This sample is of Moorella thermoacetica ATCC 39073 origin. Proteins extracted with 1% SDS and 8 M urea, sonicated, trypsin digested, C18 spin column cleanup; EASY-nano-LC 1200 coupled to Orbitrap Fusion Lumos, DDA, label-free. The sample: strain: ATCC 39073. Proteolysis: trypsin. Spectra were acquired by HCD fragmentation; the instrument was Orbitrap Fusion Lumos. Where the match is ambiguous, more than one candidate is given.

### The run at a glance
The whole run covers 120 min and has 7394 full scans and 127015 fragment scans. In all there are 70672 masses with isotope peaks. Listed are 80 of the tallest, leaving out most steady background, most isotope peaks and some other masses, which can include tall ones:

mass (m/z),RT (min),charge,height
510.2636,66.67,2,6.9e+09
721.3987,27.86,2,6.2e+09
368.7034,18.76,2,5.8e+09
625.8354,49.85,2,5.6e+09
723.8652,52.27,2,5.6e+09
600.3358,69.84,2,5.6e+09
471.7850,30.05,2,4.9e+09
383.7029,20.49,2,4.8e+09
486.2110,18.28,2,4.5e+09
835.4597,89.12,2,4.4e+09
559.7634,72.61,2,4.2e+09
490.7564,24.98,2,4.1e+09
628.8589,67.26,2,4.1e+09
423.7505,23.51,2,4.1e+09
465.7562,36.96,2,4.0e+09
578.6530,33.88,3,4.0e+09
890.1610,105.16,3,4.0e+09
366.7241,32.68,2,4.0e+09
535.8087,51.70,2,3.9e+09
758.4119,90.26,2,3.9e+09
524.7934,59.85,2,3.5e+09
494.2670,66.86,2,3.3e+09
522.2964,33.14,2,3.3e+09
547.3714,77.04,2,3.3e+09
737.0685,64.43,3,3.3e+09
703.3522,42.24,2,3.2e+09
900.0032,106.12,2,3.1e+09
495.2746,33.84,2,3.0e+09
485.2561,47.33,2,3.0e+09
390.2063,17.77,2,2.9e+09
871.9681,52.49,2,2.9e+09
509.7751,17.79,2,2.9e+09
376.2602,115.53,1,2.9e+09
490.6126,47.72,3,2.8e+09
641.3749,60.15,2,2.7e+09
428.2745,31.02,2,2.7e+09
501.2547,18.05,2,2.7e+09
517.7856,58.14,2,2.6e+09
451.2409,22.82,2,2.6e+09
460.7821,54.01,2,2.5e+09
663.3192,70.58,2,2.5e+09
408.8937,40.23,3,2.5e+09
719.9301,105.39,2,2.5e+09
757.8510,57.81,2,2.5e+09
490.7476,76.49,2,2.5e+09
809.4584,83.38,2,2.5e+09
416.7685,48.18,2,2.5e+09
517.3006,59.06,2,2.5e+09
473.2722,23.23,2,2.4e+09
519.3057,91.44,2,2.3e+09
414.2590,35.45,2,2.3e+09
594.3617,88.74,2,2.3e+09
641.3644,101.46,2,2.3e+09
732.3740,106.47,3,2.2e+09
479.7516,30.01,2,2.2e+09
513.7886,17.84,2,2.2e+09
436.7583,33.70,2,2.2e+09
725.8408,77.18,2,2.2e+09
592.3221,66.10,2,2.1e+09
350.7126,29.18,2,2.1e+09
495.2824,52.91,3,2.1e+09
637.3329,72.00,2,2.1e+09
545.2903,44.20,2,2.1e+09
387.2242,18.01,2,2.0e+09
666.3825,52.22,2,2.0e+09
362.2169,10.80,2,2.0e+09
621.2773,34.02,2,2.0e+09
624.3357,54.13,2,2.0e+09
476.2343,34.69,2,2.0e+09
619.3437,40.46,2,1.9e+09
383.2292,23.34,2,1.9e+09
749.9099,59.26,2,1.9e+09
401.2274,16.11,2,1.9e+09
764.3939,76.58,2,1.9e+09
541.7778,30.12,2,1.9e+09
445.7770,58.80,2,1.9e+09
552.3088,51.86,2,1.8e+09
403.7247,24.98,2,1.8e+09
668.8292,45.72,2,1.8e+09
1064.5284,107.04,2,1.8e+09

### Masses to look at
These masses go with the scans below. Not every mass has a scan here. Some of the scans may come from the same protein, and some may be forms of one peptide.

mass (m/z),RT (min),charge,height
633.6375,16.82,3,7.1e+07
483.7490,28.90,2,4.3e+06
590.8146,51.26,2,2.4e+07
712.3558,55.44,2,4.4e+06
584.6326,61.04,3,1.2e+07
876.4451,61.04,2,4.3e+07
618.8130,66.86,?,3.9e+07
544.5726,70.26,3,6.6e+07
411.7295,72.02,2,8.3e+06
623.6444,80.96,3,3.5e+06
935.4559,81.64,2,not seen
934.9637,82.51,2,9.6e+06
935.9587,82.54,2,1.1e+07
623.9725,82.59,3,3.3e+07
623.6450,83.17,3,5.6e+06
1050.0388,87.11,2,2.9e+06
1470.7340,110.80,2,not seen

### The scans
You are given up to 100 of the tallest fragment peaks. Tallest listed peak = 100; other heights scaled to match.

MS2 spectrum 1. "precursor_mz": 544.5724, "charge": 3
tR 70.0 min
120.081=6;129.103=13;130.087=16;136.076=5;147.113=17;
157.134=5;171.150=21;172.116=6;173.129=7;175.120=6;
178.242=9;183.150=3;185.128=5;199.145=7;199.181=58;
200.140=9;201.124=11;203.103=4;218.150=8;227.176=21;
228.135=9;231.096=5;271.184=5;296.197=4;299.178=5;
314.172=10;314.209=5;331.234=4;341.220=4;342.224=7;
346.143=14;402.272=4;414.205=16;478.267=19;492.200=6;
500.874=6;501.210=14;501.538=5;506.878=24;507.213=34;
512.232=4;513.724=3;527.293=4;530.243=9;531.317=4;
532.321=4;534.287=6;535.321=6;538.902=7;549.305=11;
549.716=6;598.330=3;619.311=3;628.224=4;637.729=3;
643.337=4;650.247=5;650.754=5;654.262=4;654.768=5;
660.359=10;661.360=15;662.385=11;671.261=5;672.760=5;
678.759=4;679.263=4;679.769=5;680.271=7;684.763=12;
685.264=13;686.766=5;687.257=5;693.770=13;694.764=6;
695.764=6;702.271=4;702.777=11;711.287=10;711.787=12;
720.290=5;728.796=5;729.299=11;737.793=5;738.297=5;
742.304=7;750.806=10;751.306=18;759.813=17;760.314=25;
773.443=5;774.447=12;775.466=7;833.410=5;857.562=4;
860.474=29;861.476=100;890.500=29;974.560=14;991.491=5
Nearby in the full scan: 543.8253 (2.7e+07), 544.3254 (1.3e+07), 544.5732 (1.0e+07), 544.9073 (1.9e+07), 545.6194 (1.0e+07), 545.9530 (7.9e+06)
Identified fragments: y1 = 147.113, y6 = 534.287, y12^2 = 654.262, y13^2 = 711.287, y14^2 = 759.813, y14^3 = 506.878, y1-H2O = 129.103, y1-NH3 = 130.087, y13-NH3^2 = 702.777, y14-H2O^2 = 750.806, y14-NH3^2 = 751.306, a2 = 183.150, precursor-NH3^3 = 538.902, imm F = 120.081, y14^3 iso1 = 507.213, y12^2 iso1 = 654.768, y13^2 iso1 = 711.787, y14^2 iso1 = 760.314
First choice: LPNGFTWEDGSGSVK plus a calcium ion in place of two protons (+37.947 Da), site not determined (prob. 0.40); else anything else (prob. 0.60)

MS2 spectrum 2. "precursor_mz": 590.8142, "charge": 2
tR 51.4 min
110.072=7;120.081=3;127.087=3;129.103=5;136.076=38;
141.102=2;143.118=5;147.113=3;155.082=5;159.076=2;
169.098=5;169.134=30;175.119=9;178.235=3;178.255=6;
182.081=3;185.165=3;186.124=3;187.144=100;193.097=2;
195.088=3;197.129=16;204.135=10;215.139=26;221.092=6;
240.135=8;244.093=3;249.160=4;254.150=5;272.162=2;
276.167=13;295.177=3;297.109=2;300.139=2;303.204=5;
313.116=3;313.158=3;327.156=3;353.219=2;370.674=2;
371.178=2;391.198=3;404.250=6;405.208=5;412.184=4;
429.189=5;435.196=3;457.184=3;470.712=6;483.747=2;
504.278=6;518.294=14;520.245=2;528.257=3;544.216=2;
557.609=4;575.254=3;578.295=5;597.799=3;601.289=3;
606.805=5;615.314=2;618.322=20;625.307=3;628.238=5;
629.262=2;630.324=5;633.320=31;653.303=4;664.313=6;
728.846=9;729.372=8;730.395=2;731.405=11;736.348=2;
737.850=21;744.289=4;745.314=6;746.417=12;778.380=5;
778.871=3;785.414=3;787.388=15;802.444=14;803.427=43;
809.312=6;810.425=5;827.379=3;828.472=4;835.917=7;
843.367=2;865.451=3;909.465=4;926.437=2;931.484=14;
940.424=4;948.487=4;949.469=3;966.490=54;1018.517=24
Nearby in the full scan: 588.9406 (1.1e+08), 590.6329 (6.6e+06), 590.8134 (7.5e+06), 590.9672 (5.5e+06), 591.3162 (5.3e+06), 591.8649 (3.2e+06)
Identified fragments: y1 = 147.113, y2 = 204.135, y3 = 303.204, y4 = 404.250, y5 = 518.294, y6 = 633.320, y8 = 803.427, y9 = 966.490, y9^2 = 483.747, b2 = 215.139, y1-H2O = 129.103, y2-H2O = 186.124, y6-H2O = 615.314, y7-NH3 = 729.372, y8-H2O = 785.414, y9-H2O = 948.487, y9-NH3 = 949.469, b2-H2O = 197.129, a2 = 187.144, int YG-CO = 193.097, int YG = 221.092, imm Y = 136.076
First choice: TLYGLDNTVGK (prob. 0.99)

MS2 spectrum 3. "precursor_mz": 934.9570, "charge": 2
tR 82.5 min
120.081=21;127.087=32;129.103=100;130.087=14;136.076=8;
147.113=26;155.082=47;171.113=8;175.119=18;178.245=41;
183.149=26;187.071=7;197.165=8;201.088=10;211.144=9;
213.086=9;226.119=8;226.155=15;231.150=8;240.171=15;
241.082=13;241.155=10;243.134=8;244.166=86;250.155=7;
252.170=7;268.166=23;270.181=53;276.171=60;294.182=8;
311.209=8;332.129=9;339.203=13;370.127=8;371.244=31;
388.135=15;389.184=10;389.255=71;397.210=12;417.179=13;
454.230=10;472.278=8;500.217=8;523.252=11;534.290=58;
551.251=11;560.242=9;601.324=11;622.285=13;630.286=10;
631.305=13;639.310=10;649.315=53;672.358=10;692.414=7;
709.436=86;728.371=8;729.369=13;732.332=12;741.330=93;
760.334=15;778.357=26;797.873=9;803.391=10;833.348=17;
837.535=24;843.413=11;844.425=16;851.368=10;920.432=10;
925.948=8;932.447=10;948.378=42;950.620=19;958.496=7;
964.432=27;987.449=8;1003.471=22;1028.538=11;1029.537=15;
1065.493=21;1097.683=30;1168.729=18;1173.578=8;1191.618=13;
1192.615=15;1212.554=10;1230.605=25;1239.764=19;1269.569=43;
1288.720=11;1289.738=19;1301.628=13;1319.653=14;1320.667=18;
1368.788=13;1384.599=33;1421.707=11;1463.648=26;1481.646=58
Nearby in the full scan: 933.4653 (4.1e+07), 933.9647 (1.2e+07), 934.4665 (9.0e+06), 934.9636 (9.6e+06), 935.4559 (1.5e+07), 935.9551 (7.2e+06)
Identified fragments: y1 = 147.113, y6 = 534.290, y7 = 649.315, y8 = 778.357, y9 = 964.432, y10 = 1065.493, y11 = 1212.554, y12 = 1269.569, b2 = 276.171, b3 = 389.255, y1-H2O = 129.103, y1-NH3 = 130.087, y7-H2O = 631.305, y14-NH3 = 1463.648, y14-NH3^2 = 732.332, b3-H2O = 371.244, precursor-H2O^2 = 925.948, int TWE = 417.179, imm F = 120.081
First choice: FKLPNGFTWEDGSGSVK (prob. 0.90)

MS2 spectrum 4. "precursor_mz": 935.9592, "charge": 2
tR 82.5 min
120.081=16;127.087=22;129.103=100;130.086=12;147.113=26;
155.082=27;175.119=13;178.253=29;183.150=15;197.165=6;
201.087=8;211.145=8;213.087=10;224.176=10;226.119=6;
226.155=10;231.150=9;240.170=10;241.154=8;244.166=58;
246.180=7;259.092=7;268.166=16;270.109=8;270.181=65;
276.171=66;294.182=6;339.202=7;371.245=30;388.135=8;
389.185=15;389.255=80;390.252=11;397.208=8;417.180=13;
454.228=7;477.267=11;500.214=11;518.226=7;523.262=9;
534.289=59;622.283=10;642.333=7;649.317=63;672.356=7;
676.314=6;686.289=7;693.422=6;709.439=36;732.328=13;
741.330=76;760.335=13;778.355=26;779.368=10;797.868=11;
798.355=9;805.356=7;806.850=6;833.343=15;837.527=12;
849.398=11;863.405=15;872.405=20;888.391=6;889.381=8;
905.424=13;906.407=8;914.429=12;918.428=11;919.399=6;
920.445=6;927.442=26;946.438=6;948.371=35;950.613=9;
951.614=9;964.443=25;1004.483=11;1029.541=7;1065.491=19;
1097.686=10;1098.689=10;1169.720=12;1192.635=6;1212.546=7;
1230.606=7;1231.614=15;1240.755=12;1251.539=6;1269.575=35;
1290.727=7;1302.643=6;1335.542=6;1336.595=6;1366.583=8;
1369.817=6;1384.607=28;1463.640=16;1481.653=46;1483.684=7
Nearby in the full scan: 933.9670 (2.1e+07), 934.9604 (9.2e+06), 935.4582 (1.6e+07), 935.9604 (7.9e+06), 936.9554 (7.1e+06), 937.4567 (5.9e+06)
Identified fragments: y1 = 147.113, y2 = 246.180, y5 = 477.267, y6 = 534.289, y7 = 649.317, y8 = 778.355, y9 = 964.443, y10 = 1065.491, y11 = 1212.546, y12 = 1269.575, y13 = 1384.607, y14 = 1481.653, y14^2 = 741.330, y15^2 = 797.868, b2 = 276.171, b3 = 389.255, y1-H2O = 129.103, y1-NH3 = 130.086, y9-H2O = 946.438, y13-H2O = 1366.583, b3-H2O = 371.245, b13-NH3 = 1463.640, b13-NH3^2 = 732.328, int LP-CO = 183.150, int LP = 211.145, int PN(+0.98) = 213.087, int PN(+0.98)G = 270.109, int TWE = 417.180, int PN(+0.98)GFT = 518.226, imm F = 120.081
First choice: FKLPN(+0.98)GFTWEDGSGSVK with an M+1 precursor (prob. 0.90)

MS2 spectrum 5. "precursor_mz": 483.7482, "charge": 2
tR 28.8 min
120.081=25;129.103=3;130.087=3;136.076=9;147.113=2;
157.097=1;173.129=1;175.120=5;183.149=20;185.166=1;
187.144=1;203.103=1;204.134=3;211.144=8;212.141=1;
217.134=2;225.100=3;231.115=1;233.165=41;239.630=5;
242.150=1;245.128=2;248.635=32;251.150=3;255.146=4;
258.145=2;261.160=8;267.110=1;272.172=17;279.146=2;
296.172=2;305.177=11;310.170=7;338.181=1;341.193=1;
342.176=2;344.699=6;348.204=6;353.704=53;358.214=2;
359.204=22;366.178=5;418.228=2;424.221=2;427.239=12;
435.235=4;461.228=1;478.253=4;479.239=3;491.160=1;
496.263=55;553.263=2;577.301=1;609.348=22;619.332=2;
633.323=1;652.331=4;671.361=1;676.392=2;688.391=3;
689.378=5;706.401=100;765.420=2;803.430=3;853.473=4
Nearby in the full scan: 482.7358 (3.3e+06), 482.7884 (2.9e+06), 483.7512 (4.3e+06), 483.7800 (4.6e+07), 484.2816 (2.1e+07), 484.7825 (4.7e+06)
Compared with scan 2, this peptide measures about 214.13 Da lighter. Recurring here: scan 2's y1, y2, y6 and y8.
Identified fragments: y1 = 147.113, y2 = 204.134, y6 = 633.323, y8 = 803.430, y1-H2O = 129.103, y1-NH3 = 130.087, imm Y = 136.076
First choice: YGLDNTVGK (prob. 0.55); else anything else (prob. 0.45)

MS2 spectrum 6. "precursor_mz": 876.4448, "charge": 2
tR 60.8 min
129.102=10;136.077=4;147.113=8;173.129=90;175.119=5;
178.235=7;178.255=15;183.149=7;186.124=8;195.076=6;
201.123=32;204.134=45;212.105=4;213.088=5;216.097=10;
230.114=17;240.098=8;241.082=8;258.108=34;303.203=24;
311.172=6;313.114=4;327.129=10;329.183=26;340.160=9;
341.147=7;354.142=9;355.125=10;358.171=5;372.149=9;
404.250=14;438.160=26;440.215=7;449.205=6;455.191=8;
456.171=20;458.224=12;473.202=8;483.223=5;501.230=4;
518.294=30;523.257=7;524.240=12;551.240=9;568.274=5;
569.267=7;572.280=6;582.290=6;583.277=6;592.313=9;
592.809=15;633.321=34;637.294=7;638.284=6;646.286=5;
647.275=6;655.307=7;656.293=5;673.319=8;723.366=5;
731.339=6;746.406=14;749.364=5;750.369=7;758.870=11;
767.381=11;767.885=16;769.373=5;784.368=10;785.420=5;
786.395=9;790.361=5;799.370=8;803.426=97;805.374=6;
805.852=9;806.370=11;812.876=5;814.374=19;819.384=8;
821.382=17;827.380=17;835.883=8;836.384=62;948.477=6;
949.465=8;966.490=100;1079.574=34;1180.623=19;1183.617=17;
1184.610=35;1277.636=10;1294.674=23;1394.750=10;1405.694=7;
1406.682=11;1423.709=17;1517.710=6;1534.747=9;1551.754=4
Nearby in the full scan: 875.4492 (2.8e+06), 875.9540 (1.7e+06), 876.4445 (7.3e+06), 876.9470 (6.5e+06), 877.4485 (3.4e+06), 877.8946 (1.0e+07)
Relative to scan 2, this peptide measures about 571.26 Da heavier. The peaks in common include that scan's y1, y2, y3, y4, y5, y6, y8 and y9. Shifted by that mass: scan 2's b2 to 786.395 (b7 here).
Identified fragments: y1 = 147.113, y2 = 204.134, y3 = 303.203, y4 = 404.250, y5 = 518.294, y6 = 633.321, y7 = 746.406, y8 = 803.426, y9 = 966.490, y10 = 1079.574, y11 = 1180.623, y12 = 1294.674, y13 = 1423.709, y14 = 1551.754, b2 = 201.123, b3 = 329.183, b4 = 458.224, b6 = 673.319, b7 = 786.395, b8 = 949.465, y1-H2O = 129.102, y2-H2O = 186.124, y8-H2O = 785.420, y9-H2O = 948.477, y12-NH3 = 1277.636, y13-H2O = 1405.694, y13-NH3 = 1406.682, y14-NH3 = 1534.747, y14-H2O^2 = 767.381, b3-H2O = 311.172, b4-H2O = 440.215, b6-H2O = 655.307, b6-NH3 = 656.293, b7-NH3 = 769.373, a2 = 173.129, int NT = 216.097, int QE-CO = 230.114, int QE-H2O = 240.098, int QE = 258.108, int QEN-H2O = 354.142, int QEN = 372.149, int YGLD = 449.205, int QENT = 473.202, imm Y = 136.077, y14-H2O^2 iso1 = 767.885
First choice: TVQENTLYGLDNTVGK (prob. 0.99)

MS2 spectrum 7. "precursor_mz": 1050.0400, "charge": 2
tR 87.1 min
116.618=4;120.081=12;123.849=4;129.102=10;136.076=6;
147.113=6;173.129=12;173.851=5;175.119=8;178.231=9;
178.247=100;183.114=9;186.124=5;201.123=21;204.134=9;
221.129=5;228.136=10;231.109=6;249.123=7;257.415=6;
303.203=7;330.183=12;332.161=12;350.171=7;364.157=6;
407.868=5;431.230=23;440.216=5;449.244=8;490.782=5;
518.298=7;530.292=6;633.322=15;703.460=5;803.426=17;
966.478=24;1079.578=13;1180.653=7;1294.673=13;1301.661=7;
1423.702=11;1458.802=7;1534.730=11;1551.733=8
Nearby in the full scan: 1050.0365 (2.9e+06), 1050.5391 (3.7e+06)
Relative to scan 6, the neutral mass is about 347.19 Da heavier. The peaks in common include scan 6's y3, y5, y6, y8, y9, y10, y12 and y13.
Identified fragments: y1 = 147.113, y2 = 204.134, y3 = 303.203, y5 = 518.298, y6 = 633.322, y8 = 803.426, y9 = 966.478, y10 = 1079.578, y12 = 1294.673, y13 = 1423.702, b2 = 201.123, b4 = 449.244, y1-H2O = 129.102, y2-H2O = 186.124, y14-NH3 = 1534.730, b2-H2O = 183.114, b3-H2O = 330.183, b4-H2O = 431.230, b5-H2O = 530.292, a2 = 173.129, int TF-CO = 221.129, int VQ = 228.136, int TF = 249.123, int TFT-H2O = 332.161, int TFT = 350.171, imm F = 120.081, imm Y = 136.076
First choice: VTFTVQENTLYGLDNTVGK (prob. 0.99)

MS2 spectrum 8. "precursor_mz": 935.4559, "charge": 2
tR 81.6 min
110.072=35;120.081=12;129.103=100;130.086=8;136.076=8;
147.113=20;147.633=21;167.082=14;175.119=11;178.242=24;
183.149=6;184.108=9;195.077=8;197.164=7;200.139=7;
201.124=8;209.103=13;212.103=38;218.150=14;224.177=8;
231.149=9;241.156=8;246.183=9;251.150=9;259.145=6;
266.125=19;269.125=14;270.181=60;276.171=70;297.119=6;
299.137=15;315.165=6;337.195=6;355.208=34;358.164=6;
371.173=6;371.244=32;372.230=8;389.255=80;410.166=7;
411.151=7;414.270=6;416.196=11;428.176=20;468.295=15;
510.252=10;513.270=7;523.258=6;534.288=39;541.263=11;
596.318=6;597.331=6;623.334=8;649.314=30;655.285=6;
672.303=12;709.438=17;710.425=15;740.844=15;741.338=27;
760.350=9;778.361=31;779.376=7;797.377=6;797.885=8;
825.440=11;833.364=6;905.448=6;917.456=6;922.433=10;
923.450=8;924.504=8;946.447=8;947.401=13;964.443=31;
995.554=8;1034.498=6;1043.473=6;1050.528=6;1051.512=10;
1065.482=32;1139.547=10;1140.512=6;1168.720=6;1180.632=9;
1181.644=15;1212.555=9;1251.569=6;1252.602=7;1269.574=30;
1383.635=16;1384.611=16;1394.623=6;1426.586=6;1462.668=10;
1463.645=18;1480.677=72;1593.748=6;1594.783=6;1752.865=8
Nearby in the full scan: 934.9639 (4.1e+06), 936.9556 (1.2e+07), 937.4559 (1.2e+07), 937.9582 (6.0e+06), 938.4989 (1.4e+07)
Identified fragments: y1 = 147.113, y2 = 246.183, y6 = 534.288, y7 = 649.314, y8 = 778.361, y9 = 964.443, y10 = 1065.482, y11 = 1212.555, y12 = 1269.574, y13 = 1383.635, y14 = 1480.677, y14^2 = 740.844, y15 = 1593.748, y15^2 = 797.377, b2 = 276.171, b3 = 389.255, y1-H2O = 129.103, y1-NH3 = 130.086, y8-H2O = 760.350, y9-NH3 = 947.401, y12-H2O = 1251.569, y14-NH3 = 1463.645, b2-NH3 = 259.145, b3-H2O = 371.244, b3-NH3 = 372.230, b4-H2O = 468.295, b13-NH3 = 1462.668, int PN-CO = 184.108, int PN = 212.103, int PNG = 269.125, int PNGF = 416.196, imm F = 120.081, y15^2 iso1 = 797.885
First choice: FKLPNGFTWEDGSGSVK with an M+1 precursor (prob. 0.70); else FKLPN(+0.98)GFTWEDGSGSVK (prob. 0.20)
Either deamidation, or the instrument picked a heavier isotope.

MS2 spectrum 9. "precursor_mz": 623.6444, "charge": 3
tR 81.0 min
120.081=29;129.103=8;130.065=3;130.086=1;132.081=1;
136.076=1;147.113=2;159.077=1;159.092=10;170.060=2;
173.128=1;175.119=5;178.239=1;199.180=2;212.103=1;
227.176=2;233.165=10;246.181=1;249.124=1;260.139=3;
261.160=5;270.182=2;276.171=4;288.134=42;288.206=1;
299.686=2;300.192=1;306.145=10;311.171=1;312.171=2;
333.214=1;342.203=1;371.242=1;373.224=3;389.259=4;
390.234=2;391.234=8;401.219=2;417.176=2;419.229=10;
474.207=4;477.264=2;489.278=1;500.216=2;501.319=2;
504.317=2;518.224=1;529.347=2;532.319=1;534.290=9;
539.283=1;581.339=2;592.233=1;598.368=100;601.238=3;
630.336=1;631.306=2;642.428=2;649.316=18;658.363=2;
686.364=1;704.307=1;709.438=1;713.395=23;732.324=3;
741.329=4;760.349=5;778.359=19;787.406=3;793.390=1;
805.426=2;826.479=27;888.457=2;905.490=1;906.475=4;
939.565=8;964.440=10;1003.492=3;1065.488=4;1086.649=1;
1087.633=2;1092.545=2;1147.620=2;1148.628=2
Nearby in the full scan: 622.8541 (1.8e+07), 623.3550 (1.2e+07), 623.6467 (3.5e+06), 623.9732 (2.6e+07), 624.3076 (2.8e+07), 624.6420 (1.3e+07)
The same neutral mass as scan 3, at another charge, but 2 min earlier. Shared peaks include scan 3's b2, b3, y1, y6, y7, y8, y9 and y10.
Identified fragments: y1 = 147.113, y2 = 246.181, y3 = 333.214, y4 = 390.234, y5 = 477.264, y6 = 534.290, y7 = 649.316, y8 = 778.359, y9 = 964.440, y10 = 1065.488, b2 = 276.171, b3 = 389.259, b8 = 905.490, y1-H2O = 129.103, y1-NH3 = 130.086, y7-H2O = 631.306, y8-H2O = 760.349, y9-NH3^2 = 474.207, y14-NH3^2 = 732.324, b3-H2O = 371.242, b8-NH3 = 888.457, int GFT-H2O = 288.134, int GFT = 306.145, int TWE = 417.176, imm F = 120.081, imm W = 159.092
First choice: FKLPNGFTWEDGSGSVK (prob. 0.99)

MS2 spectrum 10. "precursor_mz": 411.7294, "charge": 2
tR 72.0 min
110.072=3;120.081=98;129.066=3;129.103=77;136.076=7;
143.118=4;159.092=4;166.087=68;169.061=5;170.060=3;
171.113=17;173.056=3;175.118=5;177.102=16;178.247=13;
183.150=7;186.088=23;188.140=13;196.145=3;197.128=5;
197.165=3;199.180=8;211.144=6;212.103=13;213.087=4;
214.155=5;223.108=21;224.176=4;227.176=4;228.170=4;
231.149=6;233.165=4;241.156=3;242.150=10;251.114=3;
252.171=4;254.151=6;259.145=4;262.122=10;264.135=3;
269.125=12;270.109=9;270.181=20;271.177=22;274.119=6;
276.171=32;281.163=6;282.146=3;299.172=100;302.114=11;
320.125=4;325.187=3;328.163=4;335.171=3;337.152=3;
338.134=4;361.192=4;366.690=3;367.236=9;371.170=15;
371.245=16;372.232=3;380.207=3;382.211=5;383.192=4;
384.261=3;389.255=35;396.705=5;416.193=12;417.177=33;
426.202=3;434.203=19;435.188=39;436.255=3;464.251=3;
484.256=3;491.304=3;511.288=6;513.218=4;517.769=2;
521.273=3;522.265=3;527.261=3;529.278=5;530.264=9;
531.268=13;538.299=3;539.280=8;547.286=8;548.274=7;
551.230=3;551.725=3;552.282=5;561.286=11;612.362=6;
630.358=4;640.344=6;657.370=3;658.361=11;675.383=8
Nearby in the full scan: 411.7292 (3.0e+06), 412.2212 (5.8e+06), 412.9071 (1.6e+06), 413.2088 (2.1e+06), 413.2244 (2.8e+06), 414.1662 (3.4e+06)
Against scan 3, the neutral mass is about 1046.46 Da lighter. The peaks in common include scan 3's b2 and b3. Moved by the same mass: that scan's y12 to 223.108 (y2 here).
Identified fragments: y1 = 166.087, y2 = 223.108, y3 = 337.152, y4 = 434.203, y5 = 547.286, y6 = 675.383, b2 = 276.171, b3 = 389.255, b6 = 657.370, y3-NH3 = 320.125, y4-H2O = 416.193, y4-NH3 = 417.177, y5-NH3 = 530.264, y6-NH3 = 658.361, b2-NH3 = 259.145, b3-H2O = 371.245, b3-NH3 = 372.232, b6-NH3 = 640.344, int PNG = 269.125, int LPN = 325.187, int LPNG = 382.211, imm F = 120.081
First choice: FKLPNGF (prob. 0.99)

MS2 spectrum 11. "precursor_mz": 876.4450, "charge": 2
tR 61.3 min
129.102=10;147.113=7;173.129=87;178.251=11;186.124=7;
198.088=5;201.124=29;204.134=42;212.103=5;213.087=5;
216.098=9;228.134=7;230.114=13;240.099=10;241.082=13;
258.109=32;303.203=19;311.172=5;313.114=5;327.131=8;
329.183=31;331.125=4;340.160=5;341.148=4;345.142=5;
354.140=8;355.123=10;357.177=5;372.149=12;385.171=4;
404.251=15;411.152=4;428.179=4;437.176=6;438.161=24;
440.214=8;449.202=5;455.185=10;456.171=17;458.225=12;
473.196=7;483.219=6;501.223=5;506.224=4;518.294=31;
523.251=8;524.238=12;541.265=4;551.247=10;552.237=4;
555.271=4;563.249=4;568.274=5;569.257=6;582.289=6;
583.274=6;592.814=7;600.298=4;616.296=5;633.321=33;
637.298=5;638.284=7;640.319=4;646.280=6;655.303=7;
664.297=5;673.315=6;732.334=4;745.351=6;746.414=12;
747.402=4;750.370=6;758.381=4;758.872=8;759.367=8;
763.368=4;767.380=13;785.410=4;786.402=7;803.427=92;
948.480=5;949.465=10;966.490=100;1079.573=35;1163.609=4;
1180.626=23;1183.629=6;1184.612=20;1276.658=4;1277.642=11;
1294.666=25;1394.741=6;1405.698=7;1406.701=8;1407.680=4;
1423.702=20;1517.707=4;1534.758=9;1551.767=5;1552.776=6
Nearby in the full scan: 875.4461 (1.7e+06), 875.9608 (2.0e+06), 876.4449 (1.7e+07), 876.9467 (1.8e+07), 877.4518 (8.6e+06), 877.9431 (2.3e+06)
The same precursor as scan 6 and at about the same time. The peaks in common include scan 6's y6, y8, y9, y10, y11, y12, y13 and y14.
Identified fragments: y1 = 147.113, y2 = 204.134, y3 = 303.203, y4 = 404.251, y5 = 518.294, y6 = 633.321, y8 = 803.427, y9 = 966.490, y10 = 1079.573, y11 = 1180.626, y12 = 1294.666, y13 = 1423.702, y14 = 1551.767, b2 = 201.124, b3 = 329.183, b4 = 458.225, b6 = 673.315, b7 = 786.402, b8 = 949.465, y1-H2O = 129.102, y2-H2O = 186.124, y6-NH3 = 616.296, y8-H2O = 785.410, y9-H2O = 948.480, y12-H2O = 1276.658, y12-NH3 = 1277.642, y13-H2O = 1405.698, y14-H2O^2 = 767.380, b3-H2O = 311.172, b4-H2O = 440.214, b6-H2O = 655.303, a2 = 173.129, int NT-H2O = 198.088, int NT = 216.098, int VQ = 228.134, int QE-CO = 230.114, int QE-H2O = 240.099, int QE = 258.109, int DNT-H2O = 313.114, int ENT-H2O = 327.131, int DNT = 331.125, int ENT = 345.142, int QEN-H2O = 354.140, int VQE = 357.177, int QEN = 372.149, int YGLD = 449.202, y13-H2O iso1 = 1406.701, y14 iso1 = 1552.776
First choice: TVQENTLYGLDNTVGK (prob. 0.99)

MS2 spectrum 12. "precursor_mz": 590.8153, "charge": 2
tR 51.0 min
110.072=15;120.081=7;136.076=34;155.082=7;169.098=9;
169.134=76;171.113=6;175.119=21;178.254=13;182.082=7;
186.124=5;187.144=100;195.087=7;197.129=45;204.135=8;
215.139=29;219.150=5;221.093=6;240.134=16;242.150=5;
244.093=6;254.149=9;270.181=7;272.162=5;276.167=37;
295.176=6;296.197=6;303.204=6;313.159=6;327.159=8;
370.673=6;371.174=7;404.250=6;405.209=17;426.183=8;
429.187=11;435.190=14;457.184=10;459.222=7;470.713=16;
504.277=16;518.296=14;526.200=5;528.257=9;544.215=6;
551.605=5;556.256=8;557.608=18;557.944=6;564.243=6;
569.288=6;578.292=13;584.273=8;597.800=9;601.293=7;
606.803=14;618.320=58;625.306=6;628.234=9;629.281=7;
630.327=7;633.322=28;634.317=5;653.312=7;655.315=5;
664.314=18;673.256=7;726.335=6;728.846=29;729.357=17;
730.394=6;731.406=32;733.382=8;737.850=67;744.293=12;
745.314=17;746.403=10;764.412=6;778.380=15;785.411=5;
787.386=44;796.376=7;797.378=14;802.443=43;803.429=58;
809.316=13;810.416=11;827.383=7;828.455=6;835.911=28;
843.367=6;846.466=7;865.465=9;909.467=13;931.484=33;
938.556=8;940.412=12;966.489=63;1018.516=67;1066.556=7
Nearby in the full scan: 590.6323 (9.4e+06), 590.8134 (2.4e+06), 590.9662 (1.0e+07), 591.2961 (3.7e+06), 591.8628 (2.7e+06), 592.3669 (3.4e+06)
The same precursor as scan 2 and at about the same time. The peaks in common include scan 2's b2, y2, y3, y4, y5, y6, y8 and y9.
Identified fragments: y2 = 204.135, y3 = 303.204, y4 = 404.250, y5 = 518.296, y6 = 633.322, y7 = 746.403, y8 = 803.429, y9 = 966.489, b2 = 215.139, y2-H2O = 186.124, y8-H2O = 785.411, b2-H2O = 197.129, a2 = 187.144, imm Y = 136.076
First choice: TLYGLDNTVGK (prob. 0.99)

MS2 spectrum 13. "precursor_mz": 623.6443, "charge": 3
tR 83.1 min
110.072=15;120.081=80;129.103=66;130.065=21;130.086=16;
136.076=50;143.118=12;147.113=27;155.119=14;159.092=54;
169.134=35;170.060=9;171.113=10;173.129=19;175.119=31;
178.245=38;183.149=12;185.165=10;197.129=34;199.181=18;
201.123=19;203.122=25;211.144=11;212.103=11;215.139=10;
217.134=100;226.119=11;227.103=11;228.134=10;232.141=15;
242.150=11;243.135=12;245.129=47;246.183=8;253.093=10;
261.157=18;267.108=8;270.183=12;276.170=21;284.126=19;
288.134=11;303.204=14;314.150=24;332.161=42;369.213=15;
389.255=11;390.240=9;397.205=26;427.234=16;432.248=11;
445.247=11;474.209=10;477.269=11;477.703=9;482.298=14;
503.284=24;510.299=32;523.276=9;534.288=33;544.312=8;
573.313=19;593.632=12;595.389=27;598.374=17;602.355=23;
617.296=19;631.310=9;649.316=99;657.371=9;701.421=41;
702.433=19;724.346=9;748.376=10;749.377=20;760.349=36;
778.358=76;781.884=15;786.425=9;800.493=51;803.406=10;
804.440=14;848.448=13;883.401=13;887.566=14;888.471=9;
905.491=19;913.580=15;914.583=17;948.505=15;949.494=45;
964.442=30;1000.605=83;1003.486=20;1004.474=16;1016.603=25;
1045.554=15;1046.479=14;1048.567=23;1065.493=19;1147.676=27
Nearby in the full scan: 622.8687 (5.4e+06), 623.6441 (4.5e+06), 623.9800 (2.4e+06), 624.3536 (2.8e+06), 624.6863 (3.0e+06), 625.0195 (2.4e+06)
The same precursor as scan 9, but 2 min later. Shared peaks include that scan's y2, y4, y5, y6, y7, y8, y9 and y10.
Identified fragments: y1 = 147.113, y2 = 246.183, y4 = 390.240, y5 = 477.269, y6 = 534.288, y7 = 649.316, y8 = 778.358, y9 = 964.442, y10 = 1065.493, b2 = 276.170, b3 = 389.255, b6 = 657.371, b7 = 804.440, b8 = 905.491, y1-H2O = 129.103, y1-NH3 = 130.086, y7-H2O = 631.310, y8-H2O = 760.349, y9-NH3^2 = 474.209, b7-H2O = 786.425, b8-NH3 = 888.471, imm F = 120.081, imm W = 159.092
First choice: FKLPNGFTWEDGSGSVK (prob. 0.99)

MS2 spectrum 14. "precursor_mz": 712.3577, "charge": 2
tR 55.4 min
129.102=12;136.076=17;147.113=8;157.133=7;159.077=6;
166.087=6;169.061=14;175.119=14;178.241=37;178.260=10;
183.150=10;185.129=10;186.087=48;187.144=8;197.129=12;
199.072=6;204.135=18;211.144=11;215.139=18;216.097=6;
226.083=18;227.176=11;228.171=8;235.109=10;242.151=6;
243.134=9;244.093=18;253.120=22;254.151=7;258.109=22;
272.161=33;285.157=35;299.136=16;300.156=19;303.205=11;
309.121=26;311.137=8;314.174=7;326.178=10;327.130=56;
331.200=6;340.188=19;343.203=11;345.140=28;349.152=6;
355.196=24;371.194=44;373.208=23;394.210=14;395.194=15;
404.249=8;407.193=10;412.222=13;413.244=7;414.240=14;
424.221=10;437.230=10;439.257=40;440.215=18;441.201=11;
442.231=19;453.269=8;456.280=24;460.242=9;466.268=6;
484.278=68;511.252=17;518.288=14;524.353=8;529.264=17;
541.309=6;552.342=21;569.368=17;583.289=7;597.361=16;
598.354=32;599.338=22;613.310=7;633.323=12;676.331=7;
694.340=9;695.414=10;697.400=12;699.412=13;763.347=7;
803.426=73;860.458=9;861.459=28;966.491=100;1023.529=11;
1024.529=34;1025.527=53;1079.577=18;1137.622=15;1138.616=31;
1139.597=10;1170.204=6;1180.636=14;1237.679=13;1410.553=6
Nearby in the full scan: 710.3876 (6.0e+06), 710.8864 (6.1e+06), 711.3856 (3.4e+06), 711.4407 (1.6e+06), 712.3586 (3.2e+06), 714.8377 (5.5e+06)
Against scan 12, this peptide measures about 243.08 Da heavier. The peaks in common include scan 12's y2, y3, y4, y5, y6, y8 and y9.
Identified fragments: y1 = 147.113, y2 = 204.135, y3 = 303.205, y4 = 404.249, y5 = 518.288, y6 = 633.323, y8 = 803.426, y9 = 966.491, y10 = 1079.577, y11 = 1180.636, b2 = 244.093, b3 = 345.140, y1-H2O = 129.102, b2-H2O = 226.083, b3-H2O = 327.130, b4-H2O = 440.215, b4-NH3 = 441.201, a2 = 216.097, imm Y = 136.076
First choice: ENTLYGLDNTVGK (prob. 0.99)

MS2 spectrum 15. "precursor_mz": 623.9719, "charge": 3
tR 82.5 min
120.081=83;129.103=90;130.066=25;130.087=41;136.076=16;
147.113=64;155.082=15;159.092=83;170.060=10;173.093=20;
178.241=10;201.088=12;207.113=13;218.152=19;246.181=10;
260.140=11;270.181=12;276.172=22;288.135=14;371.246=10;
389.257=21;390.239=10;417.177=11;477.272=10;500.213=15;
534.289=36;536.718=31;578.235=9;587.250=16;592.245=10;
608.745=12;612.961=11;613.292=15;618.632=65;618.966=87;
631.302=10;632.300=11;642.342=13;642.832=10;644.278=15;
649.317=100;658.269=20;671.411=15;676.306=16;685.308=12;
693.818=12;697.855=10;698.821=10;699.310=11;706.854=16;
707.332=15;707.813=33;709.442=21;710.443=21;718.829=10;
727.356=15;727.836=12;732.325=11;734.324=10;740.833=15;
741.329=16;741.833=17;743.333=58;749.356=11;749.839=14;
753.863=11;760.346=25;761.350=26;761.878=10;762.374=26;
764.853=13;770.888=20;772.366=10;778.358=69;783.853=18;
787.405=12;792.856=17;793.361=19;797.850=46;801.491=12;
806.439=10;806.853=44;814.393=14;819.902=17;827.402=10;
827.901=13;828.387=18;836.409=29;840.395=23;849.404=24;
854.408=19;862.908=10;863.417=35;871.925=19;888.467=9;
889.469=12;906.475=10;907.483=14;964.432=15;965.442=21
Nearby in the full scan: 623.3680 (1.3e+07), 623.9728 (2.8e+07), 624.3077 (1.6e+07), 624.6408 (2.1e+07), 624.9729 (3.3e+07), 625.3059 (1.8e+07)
Against scan 9, the neutral mass is about 0.98 Da heavier. Shared peaks include scan 9's y1, y2, y4, y5, y6, y7, y8 and y9. Moved by the same mass: that scan's b8 to 906.475.
Identified fragments: y1 = 147.113, y2 = 246.181, y4 = 390.239, y5 = 477.272, y6 = 534.289, y7 = 649.317, y8 = 778.358, y9 = 964.432, y14^2 = 741.329, b2 = 276.172, b3 = 389.257, b8 = 906.475, b13^2 = 740.833, y1-H2O = 129.103, y1-NH3 = 130.087, y7-H2O = 631.302, y7-NH3 = 632.300, y8-H2O = 760.346, b3-H2O = 371.246, b7-H2O = 787.405, b8-H2O = 888.467, b13-NH3^2 = 732.325, int TWE = 417.177, imm F = 120.081, imm W = 159.092, y14^2 iso1 = 741.833
First choice: FKLPN(+0.98)GFTWEDGSGSVK (prob. 0.90)

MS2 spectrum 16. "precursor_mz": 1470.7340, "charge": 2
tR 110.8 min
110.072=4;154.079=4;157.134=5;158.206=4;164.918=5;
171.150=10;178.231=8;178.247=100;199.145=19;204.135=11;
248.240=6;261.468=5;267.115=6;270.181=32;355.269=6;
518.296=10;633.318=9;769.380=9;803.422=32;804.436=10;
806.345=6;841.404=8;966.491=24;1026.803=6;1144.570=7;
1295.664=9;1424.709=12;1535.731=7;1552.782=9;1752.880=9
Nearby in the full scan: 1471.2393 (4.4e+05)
Relative to scan 7, the neutral mass is about 841.39 Da heavier. Shared peaks include scan 7's y2, y5, y6, y8 and y9.
Identified fragments: y2 = 204.135, y5 = 518.296, y6 = 633.318, y8 = 803.422, y9 = 966.491, y12 = 1295.664, y13 = 1424.709, y16 = 1752.880, b2 = 199.145, b3 = 270.181, b10 = 841.404, y14-NH3 = 1535.731, a2 = 171.150
First choice: VVAIGDGGGDVTFTVQEN(+0.98)TLYGLDNTVGK (prob. 0.80); else anything else (prob. 0.20)

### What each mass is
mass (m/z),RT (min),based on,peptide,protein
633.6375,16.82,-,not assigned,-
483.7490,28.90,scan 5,YGLDNTVGK (uncertain),"Copper amine oxidase-like protein (Q2RG10), if the peptide is right"
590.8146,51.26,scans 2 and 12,TLYGLDNTVGK,Copper amine oxidase-like protein (Q2RG10)
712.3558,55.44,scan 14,ENTLYGLDNTVGK,Copper amine oxidase-like protein (Q2RG10)
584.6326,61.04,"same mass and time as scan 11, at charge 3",TVQENTLYGLDNTVGK,Copper amine oxidase-like protein (Q2RG10)
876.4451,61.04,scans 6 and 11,TVQENTLYGLDNTVGK,Copper amine oxidase-like protein (Q2RG10)
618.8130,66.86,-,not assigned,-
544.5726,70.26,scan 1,LPNGFTWEDGSGSVK with a calcium ion in place of two protons (+37.947 Da) (unlocalised) (only a guess),"Copper amine oxidase-like protein (Q2RG10), if the peptide is right"
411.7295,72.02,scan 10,FKLPNGF,Copper amine oxidase-like protein (Q2RG10)
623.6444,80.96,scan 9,FKLPNGFTWEDGSGSVK,Copper amine oxidase-like protein (Q2RG10)
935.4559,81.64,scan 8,FKLPNGFTWEDGSGSVK with an M+1 precursor (uncertain),Copper amine oxidase-like protein (Q2RG10)
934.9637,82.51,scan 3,FKLPNGFTWEDGSGSVK,Copper amine oxidase-like protein (Q2RG10)
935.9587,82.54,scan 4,FKLPN(+0.98)GFTWEDGSGSVK with an M+1 precursor,Copper amine oxidase-like protein (Q2RG10)
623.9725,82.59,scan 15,FKLPN(+0.98)GFTWEDGSGSVK,Copper amine oxidase-like protein (Q2RG10)
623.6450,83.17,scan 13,FKLPNGFTWEDGSGSVK,Copper amine oxidase-like protein (Q2RG10)
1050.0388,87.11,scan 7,VTFTVQENTLYGLDNTVGK,Copper amine oxidase-like protein (Q2RG10)
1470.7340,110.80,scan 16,VVAIGDGGGDVTFTVQEN(+0.98)TLYGLDNTVGK (uncertain),"Copper amine oxidase-like protein (Q2RG10), if the peptide is right"

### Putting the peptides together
- Scans 2, 3, 4, 6, 7, 8, 9, 10, 11, 12, 13, 14 and 15: 6 peptides of Copper amine oxidase-like protein (Moth_2343, Q2RG10). These scans cover residues 188-206 and 211-227 of its 751 residues. Scans 1, 5 and 16 may belong here too.